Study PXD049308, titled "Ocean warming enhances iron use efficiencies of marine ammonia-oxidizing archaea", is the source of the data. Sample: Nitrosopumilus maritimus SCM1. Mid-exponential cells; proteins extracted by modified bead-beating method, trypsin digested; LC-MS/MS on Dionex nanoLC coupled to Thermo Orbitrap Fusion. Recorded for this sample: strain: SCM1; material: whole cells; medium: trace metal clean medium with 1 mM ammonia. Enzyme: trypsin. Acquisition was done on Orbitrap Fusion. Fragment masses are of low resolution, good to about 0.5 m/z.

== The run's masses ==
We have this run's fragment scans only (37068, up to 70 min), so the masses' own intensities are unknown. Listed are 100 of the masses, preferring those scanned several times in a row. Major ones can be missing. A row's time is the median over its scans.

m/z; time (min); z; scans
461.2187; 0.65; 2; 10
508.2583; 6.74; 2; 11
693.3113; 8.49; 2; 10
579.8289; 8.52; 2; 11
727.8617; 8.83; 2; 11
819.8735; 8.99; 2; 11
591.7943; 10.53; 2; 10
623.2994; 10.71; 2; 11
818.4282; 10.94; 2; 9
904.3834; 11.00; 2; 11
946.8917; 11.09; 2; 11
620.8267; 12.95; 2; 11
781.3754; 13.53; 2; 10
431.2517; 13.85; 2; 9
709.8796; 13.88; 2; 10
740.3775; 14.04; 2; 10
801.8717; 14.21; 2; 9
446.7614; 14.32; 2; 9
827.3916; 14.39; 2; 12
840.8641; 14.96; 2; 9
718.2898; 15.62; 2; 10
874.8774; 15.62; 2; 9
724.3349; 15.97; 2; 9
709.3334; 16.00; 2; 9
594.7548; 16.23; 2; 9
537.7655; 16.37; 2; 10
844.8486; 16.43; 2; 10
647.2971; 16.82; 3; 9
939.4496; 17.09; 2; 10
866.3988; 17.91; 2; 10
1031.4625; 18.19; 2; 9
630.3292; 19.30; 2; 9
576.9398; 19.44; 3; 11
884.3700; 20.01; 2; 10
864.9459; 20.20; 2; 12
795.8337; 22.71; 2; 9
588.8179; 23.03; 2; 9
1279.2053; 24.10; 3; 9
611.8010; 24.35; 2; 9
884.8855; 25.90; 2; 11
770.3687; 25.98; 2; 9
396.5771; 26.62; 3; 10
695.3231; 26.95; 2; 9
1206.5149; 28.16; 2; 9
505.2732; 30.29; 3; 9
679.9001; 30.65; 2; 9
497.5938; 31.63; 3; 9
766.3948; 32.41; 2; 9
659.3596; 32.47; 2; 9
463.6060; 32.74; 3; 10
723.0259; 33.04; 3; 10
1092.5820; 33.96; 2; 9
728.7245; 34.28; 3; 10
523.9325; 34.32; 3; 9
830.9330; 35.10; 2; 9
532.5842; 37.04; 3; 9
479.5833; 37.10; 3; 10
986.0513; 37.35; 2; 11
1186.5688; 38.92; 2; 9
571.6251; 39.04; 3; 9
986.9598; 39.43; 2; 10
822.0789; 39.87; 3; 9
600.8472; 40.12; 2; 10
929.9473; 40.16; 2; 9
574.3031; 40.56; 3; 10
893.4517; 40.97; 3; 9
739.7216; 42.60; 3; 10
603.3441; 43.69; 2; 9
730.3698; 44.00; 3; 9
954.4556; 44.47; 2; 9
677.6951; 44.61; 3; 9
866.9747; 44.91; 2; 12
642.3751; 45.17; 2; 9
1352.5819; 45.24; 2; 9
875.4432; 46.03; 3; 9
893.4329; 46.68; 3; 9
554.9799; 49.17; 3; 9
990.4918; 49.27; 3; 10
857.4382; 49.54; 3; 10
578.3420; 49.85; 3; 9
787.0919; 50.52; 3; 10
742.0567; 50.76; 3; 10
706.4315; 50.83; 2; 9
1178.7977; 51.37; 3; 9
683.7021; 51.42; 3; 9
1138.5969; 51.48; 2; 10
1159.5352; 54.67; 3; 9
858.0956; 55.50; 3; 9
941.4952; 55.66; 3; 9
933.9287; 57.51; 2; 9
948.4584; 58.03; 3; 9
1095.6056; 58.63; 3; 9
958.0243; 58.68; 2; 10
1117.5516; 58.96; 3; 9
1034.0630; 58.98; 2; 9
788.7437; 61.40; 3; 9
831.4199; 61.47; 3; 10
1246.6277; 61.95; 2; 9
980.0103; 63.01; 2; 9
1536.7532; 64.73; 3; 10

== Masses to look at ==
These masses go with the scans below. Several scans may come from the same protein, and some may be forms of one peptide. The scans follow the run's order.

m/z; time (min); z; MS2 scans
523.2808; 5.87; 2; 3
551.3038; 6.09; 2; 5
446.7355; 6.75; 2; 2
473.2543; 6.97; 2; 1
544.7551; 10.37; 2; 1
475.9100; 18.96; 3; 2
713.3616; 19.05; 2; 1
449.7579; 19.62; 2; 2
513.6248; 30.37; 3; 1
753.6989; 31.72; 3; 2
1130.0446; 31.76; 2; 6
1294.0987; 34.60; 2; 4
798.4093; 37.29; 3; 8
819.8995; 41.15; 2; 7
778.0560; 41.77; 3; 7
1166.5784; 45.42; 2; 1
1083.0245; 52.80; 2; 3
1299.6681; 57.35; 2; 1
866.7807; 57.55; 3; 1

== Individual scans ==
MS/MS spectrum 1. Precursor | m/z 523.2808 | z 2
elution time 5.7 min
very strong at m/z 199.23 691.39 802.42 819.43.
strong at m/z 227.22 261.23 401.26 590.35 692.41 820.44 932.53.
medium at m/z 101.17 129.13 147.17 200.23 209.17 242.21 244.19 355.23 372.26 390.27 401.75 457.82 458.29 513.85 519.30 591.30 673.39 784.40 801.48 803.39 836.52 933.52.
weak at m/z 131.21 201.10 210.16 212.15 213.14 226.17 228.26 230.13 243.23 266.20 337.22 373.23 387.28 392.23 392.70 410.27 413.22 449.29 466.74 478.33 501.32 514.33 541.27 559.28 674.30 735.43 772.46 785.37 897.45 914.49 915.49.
Interpreted peaks:
199.23,a2
819.43,y7
691.39,y6
802.42,y7-NH3
227.22,b2
401.26,y7-H2O^2
820.44,y7 isotope
932.53,y8
590.35,y5
692.41,y6 isotope
261.23,y2
803.39,y7-NH3 isotope
801.48,y7-H2O
933.52,y8 isotope
519.30,y4
390.27,y3
129.13,y1-H2O
355.23,b3
372.26,y3-H2O
209.17,b2-H2O
673.39,y6-H2O
591.30,y5 isotope
244.19,y2-NH3
147.17,y1
410.27,y7^2
501.32,y4-H2O
514.33,prec-H2O^2
914.49,y8-H2O
Putative IDs:
#1 ILQTAEENK	99%
Protein: Transcription initiation factor IIB (tfb, A9A391)

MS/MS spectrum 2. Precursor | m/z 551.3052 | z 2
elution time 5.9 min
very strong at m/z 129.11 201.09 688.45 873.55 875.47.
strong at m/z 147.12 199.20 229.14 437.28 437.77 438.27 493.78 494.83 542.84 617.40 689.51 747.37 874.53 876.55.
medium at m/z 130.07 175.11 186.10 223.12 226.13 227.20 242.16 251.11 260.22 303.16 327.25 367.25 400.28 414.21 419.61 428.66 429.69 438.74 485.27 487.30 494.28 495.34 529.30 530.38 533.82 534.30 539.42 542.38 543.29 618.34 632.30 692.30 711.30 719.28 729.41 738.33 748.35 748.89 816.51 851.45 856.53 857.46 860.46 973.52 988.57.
Interpreted peaks:
201.09,a2
873.55,y8
688.45,y6
437.28,y8^2
617.40,y5
874.53,y8 isotope
229.14,b2
493.78,y9^2
689.51,y6 isotope
175.11,y1
542.38,prec-H2O^2
856.53,y8-NH3
485.27,b5
303.16,y2
816.51,y7
618.34,y5 isotope
414.21,b4
530.38,y4
Putative IDs:
#1 DIGQASNIKR	99%
Protein: Transcription initiation factor IIB (tfb, A9A391)

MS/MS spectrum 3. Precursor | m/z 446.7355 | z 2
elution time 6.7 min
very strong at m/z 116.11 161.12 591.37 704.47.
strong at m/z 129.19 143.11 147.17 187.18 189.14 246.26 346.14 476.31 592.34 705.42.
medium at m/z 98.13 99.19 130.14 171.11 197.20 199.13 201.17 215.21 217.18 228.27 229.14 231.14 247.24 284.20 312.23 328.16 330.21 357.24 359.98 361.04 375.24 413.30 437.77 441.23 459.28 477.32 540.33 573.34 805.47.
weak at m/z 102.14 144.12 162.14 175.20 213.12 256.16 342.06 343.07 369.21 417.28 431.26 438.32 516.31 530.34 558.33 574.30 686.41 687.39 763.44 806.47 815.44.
Interpreted peaks:
591.37,y5
704.47,y6
161.12,a2
476.31,y4
246.26,y2
189.14,b2
705.42,y6 isotope
592.34,y5 isotope
147.17,y1
129.19,y1-H2O
459.28,y4-NH3
171.11,b2-H2O
477.32,y4 isotope
229.14,y2-NH3
284.20,b3-H2O
437.77,prec-H2O^2
375.24,y3
573.34,y5-H2O
357.24,y3-H2O
805.47,y7
228.27,y2-H2O
686.41,y6-H2O
806.47,y7 isotope
417.28,b4
Putative IDs:
#1 STIDTEVK	99%
Protein: Large ribosomal subunit protein uL18 (rpl18, A9A595)

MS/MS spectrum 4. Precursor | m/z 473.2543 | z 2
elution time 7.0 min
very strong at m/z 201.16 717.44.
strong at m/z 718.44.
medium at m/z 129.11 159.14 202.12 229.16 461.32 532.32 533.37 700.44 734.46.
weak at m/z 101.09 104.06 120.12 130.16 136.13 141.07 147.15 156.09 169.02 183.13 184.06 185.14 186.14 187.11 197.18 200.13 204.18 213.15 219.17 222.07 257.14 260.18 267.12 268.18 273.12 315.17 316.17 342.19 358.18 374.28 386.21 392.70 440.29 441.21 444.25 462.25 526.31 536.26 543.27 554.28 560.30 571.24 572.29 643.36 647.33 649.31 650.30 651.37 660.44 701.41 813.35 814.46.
Relative to scan 2, the neutral mass is about 156.10 Da lighter. The peaks in common include scan 2's b2. Moved by the same mass: scan 2's y2 to 147.15 (y1 here), y4 to 374.28 (y3 here), y5 to 461.32 (y4 here), y6 to 532.32 (y5 here), y7 to 660.44 (y6 here).
Interpreted peaks:
201.16,a2
717.44,y7
718.44,y7 isotope
532.32,y5
229.16,b2
461.32,y4
533.37,y5 isotope
700.44,y7-NH3
129.11,y1-H2O
147.15,y1
660.44,y6
643.36,y6-NH3
374.28,y3
260.18,y2
554.28,b6-H2O
462.25,y4 isotope
386.21,a4
701.41,y7-NH3 isotope
Putative IDs:
#1 DIGQASNIK	99%
Protein: Transcription initiation factor IIB (tfb, A9A391)

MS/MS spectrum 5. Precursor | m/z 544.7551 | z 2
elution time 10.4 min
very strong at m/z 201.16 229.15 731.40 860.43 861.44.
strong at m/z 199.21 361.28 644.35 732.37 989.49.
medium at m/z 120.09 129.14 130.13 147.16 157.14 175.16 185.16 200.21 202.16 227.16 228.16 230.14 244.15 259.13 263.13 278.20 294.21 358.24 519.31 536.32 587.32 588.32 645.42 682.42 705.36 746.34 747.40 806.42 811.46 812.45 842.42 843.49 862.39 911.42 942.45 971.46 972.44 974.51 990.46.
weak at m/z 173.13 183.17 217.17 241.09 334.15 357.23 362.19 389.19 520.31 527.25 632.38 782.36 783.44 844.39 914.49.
Interpreted peaks:
860.43,y7
201.16,a2
731.40,y6
229.15,b2
644.35,y5
989.49,y8
361.28,y2
732.37,y6 isotope
587.32,y4
990.46,y8 isotope
175.16,y1
157.14,y1-H2O
842.42,y7-H2O
294.21,y4^2
358.24,b3
588.32,y4 isotope
971.46,y8-H2O
645.42,y5 isotope
362.19,y2 isotope
914.49,b8
Putative IDs:
#1 VEESGPEWR	99%
Protein: Transcription initiation factor IIB (tfb, A9A391)

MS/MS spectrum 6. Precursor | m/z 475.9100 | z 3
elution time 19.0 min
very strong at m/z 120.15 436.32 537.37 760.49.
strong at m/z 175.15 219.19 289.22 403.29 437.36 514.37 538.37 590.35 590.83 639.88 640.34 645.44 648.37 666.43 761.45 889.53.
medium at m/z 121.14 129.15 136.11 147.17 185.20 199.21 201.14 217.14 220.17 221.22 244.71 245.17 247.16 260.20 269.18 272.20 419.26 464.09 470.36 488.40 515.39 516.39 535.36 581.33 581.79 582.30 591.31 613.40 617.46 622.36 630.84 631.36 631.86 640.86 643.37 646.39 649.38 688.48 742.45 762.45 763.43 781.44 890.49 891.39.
Interpreted peaks:
436.32,y3
120.15,immonium F
537.37,y4
760.49,b6
590.35,y9^2
219.19,a2
639.88,y10^2
289.22,y2
889.53,b7
761.45,b6 isotope
437.36,y3 isotope
666.43,y5
538.37,y4 isotope
645.44,b5
175.15,y1
403.29,b3
272.20,y2-NH3
781.44,y6
890.49,b7 isotope
516.39,b4
488.40,a4
247.16,b2
646.39,b5 isotope
742.45,b6-H2O
419.26,y3-NH3
269.18,y4^2
Putative IDs:
#1 FVRIEDETFNR	99%
Protein: Ammonia monooxygenase, subunit B (Nmar_1503, A9A4U5)

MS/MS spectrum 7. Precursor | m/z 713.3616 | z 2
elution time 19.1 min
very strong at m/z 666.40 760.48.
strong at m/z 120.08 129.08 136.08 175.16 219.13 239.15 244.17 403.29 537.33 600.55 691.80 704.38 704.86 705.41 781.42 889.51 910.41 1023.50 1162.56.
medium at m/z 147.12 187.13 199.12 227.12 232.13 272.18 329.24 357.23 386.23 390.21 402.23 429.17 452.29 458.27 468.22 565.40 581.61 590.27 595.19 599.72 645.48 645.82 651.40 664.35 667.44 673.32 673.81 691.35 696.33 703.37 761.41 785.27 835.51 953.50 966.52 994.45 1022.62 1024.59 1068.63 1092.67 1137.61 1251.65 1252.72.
Same neutral mass as scan 6, at another charge and at about the same time. Shared peaks include scan 6's b3, b5, b6, b7, y1, y4, y5 and y6.
Interpreted peaks:
760.48,b6
666.40,y5
175.16,y1
704.38,prec-H2O^2
889.51,b7
781.42,y6
1023.50,y8
910.41,y7
537.33,y4
403.29,b3
219.13,a2
645.48,b5
667.44,y5 isotope
1251.65,b10
1137.61,b9
1024.59,y8 isotope
761.41,b6 isotope
272.18,y2-NH3
386.23,b3-NH3
Putative IDs:
#1 FVRIEDETFNR	99%
Protein: Ammonia monooxygenase, subunit B (Nmar_1503, A9A4U5)

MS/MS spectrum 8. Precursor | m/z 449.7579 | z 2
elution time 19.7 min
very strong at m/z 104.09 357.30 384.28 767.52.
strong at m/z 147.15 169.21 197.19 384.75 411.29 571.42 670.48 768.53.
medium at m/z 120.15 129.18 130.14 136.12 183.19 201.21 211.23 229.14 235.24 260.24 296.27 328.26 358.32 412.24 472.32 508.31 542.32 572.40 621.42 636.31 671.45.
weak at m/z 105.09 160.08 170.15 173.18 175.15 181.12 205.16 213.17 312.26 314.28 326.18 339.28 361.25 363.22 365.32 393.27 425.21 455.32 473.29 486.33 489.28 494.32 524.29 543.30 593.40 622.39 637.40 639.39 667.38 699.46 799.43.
Interpreted peaks:
357.30,y3
767.52,y7
384.28,y7^2
768.53,y7 isotope
670.48,y6
571.42,y5
147.15,y1
358.32,y3 isotope
671.45,y6 isotope
472.32,y4
328.26,b3
129.18,y1-H2O
130.14,y1-NH3
211.23,b2-H2O
572.40,y5 isotope
542.32,b5
201.21,a2
621.42,b6-H2O
229.14,b2
260.24,y2
543.30,b5 isotope
473.29,y4 isotope
639.39,b6
339.28,y3-H2O
622.39,b6-H2O isotope
455.32,y4-NH3
524.29,b5-H2O
Putative IDs:
#1 MPVVDPIK	99%
Protein: Transcription initiation factor IIB (tfb, A9A391)

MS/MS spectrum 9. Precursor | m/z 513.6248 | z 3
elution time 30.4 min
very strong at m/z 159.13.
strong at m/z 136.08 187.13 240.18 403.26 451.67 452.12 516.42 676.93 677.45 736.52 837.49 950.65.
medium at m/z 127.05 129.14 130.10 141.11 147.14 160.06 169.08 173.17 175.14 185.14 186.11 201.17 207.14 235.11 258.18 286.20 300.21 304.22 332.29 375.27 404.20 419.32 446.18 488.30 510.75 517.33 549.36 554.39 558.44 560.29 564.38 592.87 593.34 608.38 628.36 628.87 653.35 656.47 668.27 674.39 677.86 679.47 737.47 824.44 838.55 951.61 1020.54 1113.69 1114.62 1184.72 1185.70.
Interpreted peaks:
159.13,a2
136.08,immonium Y
403.26,y4
837.49,y8
676.93,y13^2
516.42,y5
451.67,y13^3
187.13,b2
950.65,y9
736.52,y7
169.08,b2-H2O
1184.72,y11
129.14,y1-H2O
838.55,y8 isotope
737.47,y7 isotope
517.33,y5 isotope
332.29,y3
258.18,y2-NH3
1113.69,y10
147.14,y1
1185.70,y11 isotope
404.20,y4 isotope
951.61,y9 isotope
628.36,y12^2
679.47,y6
592.87,y11^2
1114.62,y10 isotope
Putative IDs:
#1 SVPAAYLTGYLAGKK	99%
Protein: Large ribosomal subunit protein uL18 (rpl18, A9A595)

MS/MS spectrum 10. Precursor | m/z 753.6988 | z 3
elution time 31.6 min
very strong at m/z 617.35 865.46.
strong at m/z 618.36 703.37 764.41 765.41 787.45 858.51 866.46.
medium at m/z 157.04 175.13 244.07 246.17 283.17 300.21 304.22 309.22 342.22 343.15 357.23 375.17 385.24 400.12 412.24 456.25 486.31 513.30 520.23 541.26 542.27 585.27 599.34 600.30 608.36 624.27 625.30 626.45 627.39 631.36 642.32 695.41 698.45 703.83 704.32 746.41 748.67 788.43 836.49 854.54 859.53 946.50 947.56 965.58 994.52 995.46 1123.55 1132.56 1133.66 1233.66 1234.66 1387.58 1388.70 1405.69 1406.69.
Interpreted peaks:
617.35,y5
865.46,y7
618.36,y5 isotope
764.41,y6
703.37,y12^2
866.46,y7 isotope
994.52,y8
1405.69,y12
309.22,y5^2
1406.69,y12 isotope
854.54,b9
513.30,b6
1123.55,y9
600.30,y5-NH3
520.23,y4
1388.70,y12-NH3
304.22,y2
357.23,a4
746.41,y6-H2O
599.34,y5-H2O
626.45,b7
456.25,b5
385.24,b4
836.49,b9-H2O
608.36,b7-H2O
175.13,y1
1387.58,y12-H2O
748.67,b15^2
Putative IDs:
#1 GVIDAGLEVPANEETFPSEER	99%
Protein: Large ribosomal subunit protein uL18 (rpl18, A9A595)

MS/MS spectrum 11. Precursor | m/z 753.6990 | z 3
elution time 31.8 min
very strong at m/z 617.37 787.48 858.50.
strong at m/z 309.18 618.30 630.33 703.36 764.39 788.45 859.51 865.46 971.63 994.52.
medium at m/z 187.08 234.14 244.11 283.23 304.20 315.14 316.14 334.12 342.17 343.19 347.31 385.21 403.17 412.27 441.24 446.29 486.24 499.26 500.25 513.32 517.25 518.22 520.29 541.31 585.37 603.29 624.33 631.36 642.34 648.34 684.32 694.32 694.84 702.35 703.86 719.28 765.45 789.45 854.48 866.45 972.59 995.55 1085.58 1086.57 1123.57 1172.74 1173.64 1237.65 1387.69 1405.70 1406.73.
The same precursor as scan 10 and at about the same time. Shared peaks include scan 10's y5, y5^2, y6, y7, y8, y9, y12 and y12^2.
Interpreted peaks:
617.37,y5
865.46,y7
764.39,y6
703.36,y12^2
994.52,y8
618.30,y5 isotope
309.18,y5^2
1405.70,y12
854.48,b9
1406.73,y12 isotope
624.33,b13-H2O^2
866.45,y7 isotope
1387.69,y12-H2O
1123.57,y9
520.29,y4
694.32,y12-H2O^2
385.21,b4
513.32,b6
304.20,y2
765.45,y6 isotope
1237.65,y10
Putative IDs:
#1 GVIDAGLEVPANEETFPSEER	98%
Protein: Large ribosomal subunit protein uL18 (rpl18, A9A595)

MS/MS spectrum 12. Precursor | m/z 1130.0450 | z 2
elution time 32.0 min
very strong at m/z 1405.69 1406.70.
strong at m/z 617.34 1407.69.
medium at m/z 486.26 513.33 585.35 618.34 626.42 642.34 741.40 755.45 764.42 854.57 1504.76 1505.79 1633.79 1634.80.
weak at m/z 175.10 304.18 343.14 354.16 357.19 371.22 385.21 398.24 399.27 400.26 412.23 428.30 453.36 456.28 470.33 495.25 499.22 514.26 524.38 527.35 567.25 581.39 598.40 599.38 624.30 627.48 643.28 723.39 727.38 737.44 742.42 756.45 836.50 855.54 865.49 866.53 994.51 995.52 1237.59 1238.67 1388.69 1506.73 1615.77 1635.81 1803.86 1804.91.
Same neutral mass as scan 11, in a different charge state and at about the same time. Recurring here: that scan's b9, y2, y5, y6, y7, y8, y10 and y12.
Interpreted peaks:
1405.69,y12
1406.70,y12 isotope
617.34,y5
1504.76,y13
755.45,b8
1505.79,y13 isotope
1634.80,y14 isotope
1633.79,y14
854.57,b9
626.42,b7
764.42,y6
618.34,y5 isotope
513.33,b6
756.45,b8 isotope
385.21,b4
737.44,b8-H2O
994.51,y8
855.54,b9 isotope
836.50,b9-H2O
865.49,y7
1803.86,y16
456.28,b5
598.40,a7
357.19,a4
1804.91,y16 isotope
495.25,b6-H2O
428.30,a5
1388.69,y12-NH3
627.48,b7 isotope
727.38,a8
304.18,y2
866.53,y7 isotope
1237.59,y10
514.26,b6 isotope
175.10,y1
1615.77,y14-H2O
Putative IDs:
#1 GVIDAGLEVPANEETFPSEER	99%
Protein: Large ribosomal subunit protein uL18 (rpl18, A9A595)

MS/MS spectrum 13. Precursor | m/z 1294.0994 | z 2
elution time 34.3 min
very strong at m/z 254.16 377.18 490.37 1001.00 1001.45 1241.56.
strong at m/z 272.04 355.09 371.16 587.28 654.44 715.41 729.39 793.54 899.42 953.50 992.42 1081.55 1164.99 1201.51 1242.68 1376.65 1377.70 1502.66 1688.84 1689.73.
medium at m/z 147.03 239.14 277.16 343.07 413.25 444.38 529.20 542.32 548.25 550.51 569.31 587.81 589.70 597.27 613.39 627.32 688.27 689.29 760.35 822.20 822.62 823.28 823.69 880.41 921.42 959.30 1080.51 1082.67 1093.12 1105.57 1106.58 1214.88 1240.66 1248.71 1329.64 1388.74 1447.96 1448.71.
Interpreted peaks:
1001.00,y18^2
254.16,b3-H2O
490.37,y4
377.18,y3
1241.56,y11
1081.55,y10
953.50,y8
272.04,b3
371.16,b4
1688.84,y15
1689.73,y15 isotope
899.42,b9
793.54,y7
1502.66,y13
1242.68,y11 isotope
587.28,b6
1082.67,y10 isotope
147.03,y1
569.31,b6-H2O
1388.74,y12
1329.64,b13-NH3
Putative IDs:
#1 GTLVTDPNTGENFC[+57.0215]GAC[+57.0215]GFVITEK	99%
Protein: Transcription initiation factor IIB (tfb, A9A391)

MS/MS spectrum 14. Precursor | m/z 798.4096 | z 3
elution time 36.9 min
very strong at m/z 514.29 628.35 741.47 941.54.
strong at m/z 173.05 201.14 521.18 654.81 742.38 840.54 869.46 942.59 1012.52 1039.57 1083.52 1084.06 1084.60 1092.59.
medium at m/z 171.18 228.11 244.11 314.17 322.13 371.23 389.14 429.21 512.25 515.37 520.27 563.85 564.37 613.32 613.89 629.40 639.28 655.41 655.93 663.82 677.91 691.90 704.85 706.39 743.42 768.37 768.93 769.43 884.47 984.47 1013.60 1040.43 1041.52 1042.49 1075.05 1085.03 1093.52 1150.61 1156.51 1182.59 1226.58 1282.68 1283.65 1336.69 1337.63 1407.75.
Interpreted peaks:
741.47,y6
628.35,y5
514.29,y4
941.54,y8
742.38,y6 isotope
1083.52,y20^2
1012.52,y9
840.54,y7
942.59,y8 isotope
768.37,b16-H2O^2
228.11,b3
515.37,y4 isotope
1182.59,y11
984.47,y18^2
1013.60,y9 isotope
629.40,y5 isotope
884.47,y16^2
371.23,y6^2
Putative IDs:
#1 AGVPTSLAMHDMGLATVINPQNR	90%
Protein: Transcription initiation factor IIB (tfb, A9A391)

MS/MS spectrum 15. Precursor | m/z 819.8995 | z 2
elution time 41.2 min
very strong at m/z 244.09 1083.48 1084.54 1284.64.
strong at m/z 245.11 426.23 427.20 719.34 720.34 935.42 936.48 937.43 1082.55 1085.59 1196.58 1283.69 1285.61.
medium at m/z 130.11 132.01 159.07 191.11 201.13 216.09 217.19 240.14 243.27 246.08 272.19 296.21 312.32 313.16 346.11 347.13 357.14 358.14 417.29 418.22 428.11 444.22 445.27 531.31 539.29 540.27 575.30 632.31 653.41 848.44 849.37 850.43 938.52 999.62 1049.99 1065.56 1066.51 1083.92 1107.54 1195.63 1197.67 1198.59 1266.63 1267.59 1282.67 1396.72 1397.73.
Interpreted peaks:
244.09,b2
426.23,b4-H2O
1082.55,y10
719.34,y7
935.42,y9
216.09,a2
1282.67,y12
444.22,b4
540.27,b5-NH3
357.14,b3
417.29,y4
1195.63,y11
1065.56,y10-NH3
159.07,immonium W
539.29,b5-H2O
848.44,y8
531.31,y5
632.31,y6
346.11,y3
1066.51,y10-NH3 isotope
272.19,y2-NH3
Putative IDs:
#1 GWISIFSESTNAGNR	99%
Protein: Ammonia monooxygenase, subunit B (Nmar_1503, A9A4U5)

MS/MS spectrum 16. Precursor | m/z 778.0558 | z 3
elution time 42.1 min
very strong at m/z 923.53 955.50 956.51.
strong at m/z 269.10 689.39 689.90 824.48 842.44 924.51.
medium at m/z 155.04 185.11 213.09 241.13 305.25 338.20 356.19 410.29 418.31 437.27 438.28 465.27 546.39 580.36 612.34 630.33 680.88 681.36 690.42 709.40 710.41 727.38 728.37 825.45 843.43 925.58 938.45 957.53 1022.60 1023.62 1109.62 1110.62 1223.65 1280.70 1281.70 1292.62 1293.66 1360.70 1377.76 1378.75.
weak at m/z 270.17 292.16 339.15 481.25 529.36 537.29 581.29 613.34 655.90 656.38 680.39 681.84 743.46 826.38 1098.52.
Interpreted peaks:
955.50,b9
923.53,y8
956.51,b9 isotope
924.51,y8 isotope
824.48,y7
689.39,y13^2
842.44,b8
709.40,y6
825.45,y7 isotope
1022.60,y9
1109.62,y10 or b11
580.36,b6
727.38,b7
305.25,y3
1023.62,y9 isotope
185.11,a2
546.39,y5
1292.62,b13-H2O
418.31,y4
843.43,b8 isotope
938.45,b9-NH3
213.09,b2
1280.70,y12
1281.70,y12 isotope
1377.76,y13
1360.70,y13-NH3
728.37,b7 isotope
680.39,y13-H2O^2
655.90,b13^2
581.29,b6 isotope
292.16,b3-H2O
481.25,b5
529.36,y5-NH3
Putative IDs:
#1 DPPGNVFDIPGNSVVDYQLSAK	99%
Protein: Ammonia monooxygenase, subunit B (Nmar_1503, A9A4U5)

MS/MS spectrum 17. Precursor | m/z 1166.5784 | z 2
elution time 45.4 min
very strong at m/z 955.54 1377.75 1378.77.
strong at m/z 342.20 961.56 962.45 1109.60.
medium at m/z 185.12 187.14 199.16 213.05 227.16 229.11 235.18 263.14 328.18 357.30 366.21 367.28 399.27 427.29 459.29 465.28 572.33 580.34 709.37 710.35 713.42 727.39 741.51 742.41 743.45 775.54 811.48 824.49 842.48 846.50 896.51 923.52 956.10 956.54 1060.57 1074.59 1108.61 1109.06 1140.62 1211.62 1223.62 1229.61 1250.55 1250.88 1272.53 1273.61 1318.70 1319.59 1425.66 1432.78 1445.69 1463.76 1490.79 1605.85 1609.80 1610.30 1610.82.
The same neutral mass as scan 16, at another charge, but 3 min later. Shared peaks include that scan's b2, b6, b7, b8, b9, y7, y8 and y13.
Interpreted peaks:
1377.75,y13
955.54,b9
1378.77,y13 isotope
1109.60,y10 or b11
185.12,a2
580.34,b6
727.39,b7
709.37,b7-H2O or y6
367.28,b4
842.48,b8
213.05,b2
1490.79,y14 or b15-H2O
1060.57,y20^2
824.49,y7
923.52,y8
1223.62,b12 or y11
1605.85,y15 or b16-H2O
1109.06,y21^2
Putative IDs:
#1 DPPGNVFDIPGNSVVDYQLSAK	99%
Protein: Ammonia monooxygenase, subunit B (Nmar_1503, A9A4U5)

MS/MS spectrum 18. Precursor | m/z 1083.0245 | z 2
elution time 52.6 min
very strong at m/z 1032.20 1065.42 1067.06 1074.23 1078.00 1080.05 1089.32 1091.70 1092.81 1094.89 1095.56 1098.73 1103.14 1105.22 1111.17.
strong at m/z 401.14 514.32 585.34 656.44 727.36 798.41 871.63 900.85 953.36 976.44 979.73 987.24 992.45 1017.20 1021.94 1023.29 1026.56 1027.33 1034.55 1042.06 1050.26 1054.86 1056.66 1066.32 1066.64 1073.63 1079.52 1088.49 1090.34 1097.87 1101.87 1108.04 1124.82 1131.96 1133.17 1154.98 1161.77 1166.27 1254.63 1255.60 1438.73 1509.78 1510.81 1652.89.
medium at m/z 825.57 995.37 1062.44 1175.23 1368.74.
Interpreted peaks:
1074.23,prec-H2O^2
1091.70,y10
1254.63,y11
992.45,y9
656.44,b7
1438.73,y13
1255.60,y11 isotope
401.14,b4
727.36,b8
1510.81,y14 isotope
1509.78,y14
798.41,b9
514.32,b5
585.34,b6
Putative IDs:
#1 DPMGLAAAALYVAC[+57.0215]VTNGENK	85%
#2 other	15%
Protein: Transcription initiation factor IIB (tfb, A9A391)

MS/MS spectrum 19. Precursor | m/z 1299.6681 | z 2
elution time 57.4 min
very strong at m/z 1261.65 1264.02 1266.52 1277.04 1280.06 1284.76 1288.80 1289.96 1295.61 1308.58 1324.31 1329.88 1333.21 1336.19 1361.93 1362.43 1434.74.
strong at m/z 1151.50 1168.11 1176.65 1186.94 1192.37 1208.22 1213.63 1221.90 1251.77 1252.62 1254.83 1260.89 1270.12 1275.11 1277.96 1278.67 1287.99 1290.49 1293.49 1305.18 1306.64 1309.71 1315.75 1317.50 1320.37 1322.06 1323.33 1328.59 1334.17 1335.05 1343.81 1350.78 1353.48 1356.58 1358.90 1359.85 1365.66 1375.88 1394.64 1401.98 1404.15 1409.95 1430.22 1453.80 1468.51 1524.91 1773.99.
Interpreted peaks:
1290.49,prec-H2O^2
1773.99,y16
1328.59,b12
1213.63,b11
Putative IDs:
#1 ITYTC[+57.0215]SVPGAYDMPIIVDTLLQK	60%
#2 other	40%
Protein: 6,7-dimethyl-8-ribityllumazine synthase (Nmar_1615, A9A633), if the peptide is right

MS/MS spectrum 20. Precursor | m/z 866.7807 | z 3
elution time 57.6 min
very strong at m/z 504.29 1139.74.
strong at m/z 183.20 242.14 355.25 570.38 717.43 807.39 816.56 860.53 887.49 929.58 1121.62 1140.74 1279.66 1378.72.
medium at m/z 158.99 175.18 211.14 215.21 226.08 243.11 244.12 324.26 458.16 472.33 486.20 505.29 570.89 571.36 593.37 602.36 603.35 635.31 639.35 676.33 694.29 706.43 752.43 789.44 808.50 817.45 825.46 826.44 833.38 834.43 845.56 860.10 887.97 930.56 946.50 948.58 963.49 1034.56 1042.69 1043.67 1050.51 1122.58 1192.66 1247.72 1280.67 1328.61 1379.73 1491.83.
Interpreted peaks:
1139.74,y10
816.56,y7
929.58,y8
1140.74,y10 isotope
570.38,y10^2
887.49,y16^2
717.43,y6
807.39,b7-H2O
817.45,y7 isotope
825.46,b7
1042.69,y9
1192.66,y21^2
1043.67,y9 isotope
602.36,y5
930.56,y8 isotope
826.44,b7 isotope
639.35,b5
1050.51,b10
1328.61,b12
215.21,b2
Putative IDs:
#1 ITYTC[+57.0215]SVPGAYDMPIIVDTLLQK	99%
Protein: 6,7-dimethyl-8-ribityllumazine synthase (Nmar_1615, A9A633)

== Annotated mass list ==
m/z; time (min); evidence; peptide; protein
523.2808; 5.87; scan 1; ILQTAEENK; tfb
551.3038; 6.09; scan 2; DIGQASNIKR; tfb
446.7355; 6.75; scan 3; STIDTEVK; rpl18
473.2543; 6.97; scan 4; DIGQASNIK; tfb
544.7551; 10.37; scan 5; VEESGPEWR; tfb
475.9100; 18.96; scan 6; FVRIEDETFNR; Ammonia monooxygenase, subunit B (A9A4U5)
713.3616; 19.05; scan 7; FVRIEDETFNR; Ammonia monooxygenase, subunit B (A9A4U5)
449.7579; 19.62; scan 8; MPVVDPIK; tfb
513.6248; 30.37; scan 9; SVPAAYLTGYLAGKK; rpl18
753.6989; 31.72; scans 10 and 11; GVIDAGLEVPANEETFPSEER; rpl18
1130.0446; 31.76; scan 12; GVIDAGLEVPANEETFPSEER; rpl18
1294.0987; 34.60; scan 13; GTLVTDPNTGENFC[+57.0215]GAC[+57.0215]GFVITEK; tfb
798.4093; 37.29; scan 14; AGVPTSLAMHDMGLATVINPQNR; tfb
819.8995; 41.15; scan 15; GWISIFSESTNAGNR; Ammonia monooxygenase, subunit B (A9A4U5)
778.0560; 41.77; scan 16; DPPGNVFDIPGNSVVDYQLSAK; Ammonia monooxygenase, subunit B (A9A4U5)
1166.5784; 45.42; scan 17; DPPGNVFDIPGNSVVDYQLSAK; Ammonia monooxygenase, subunit B (A9A4U5)
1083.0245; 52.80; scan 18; DPMGLAAAALYVAC[+57.0215]VTNGENK; tfb
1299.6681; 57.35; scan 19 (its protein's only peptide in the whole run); ITYTC[+57.0215]SVPGAYDMPIIVDTLLQK (uncertain); 6,7-dimethyl-8-ribityllumazine synthase (A9A633), if the peptide is right (rests on one peptide)
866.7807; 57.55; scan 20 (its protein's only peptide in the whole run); ITYTC[+57.0215]SVPGAYDMPIIVDTLLQK; 6,7-dimethyl-8-ribityllumazine synthase (A9A633) (rests on one peptide)

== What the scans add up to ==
- Scans 1, 2, 4, 5, 8, 13, 14 and 18: 8 peptides of Transcription initiation factor IIB (tfb, A9A391). These scans cover residues 17-49, 61-83, 183-192, 210-217, 239-247 and 253-273 of its 302 residues.
- Scans 3, 9, 10, 11 and 12: 3 peptides of Large ribosomal subunit protein uL18 (rpl18, A9A595). These scans cover residues 74-88, 116-136 and 153-160 of its 160 residues.
- Scans 6, 7, 15, 16 and 17: 3 peptides of Ammonia monooxygenase, subunit B (Nmar_1503, A9A4U5). These scans cover residues 45-55, 80-94 and 101-122 of its 189 residues.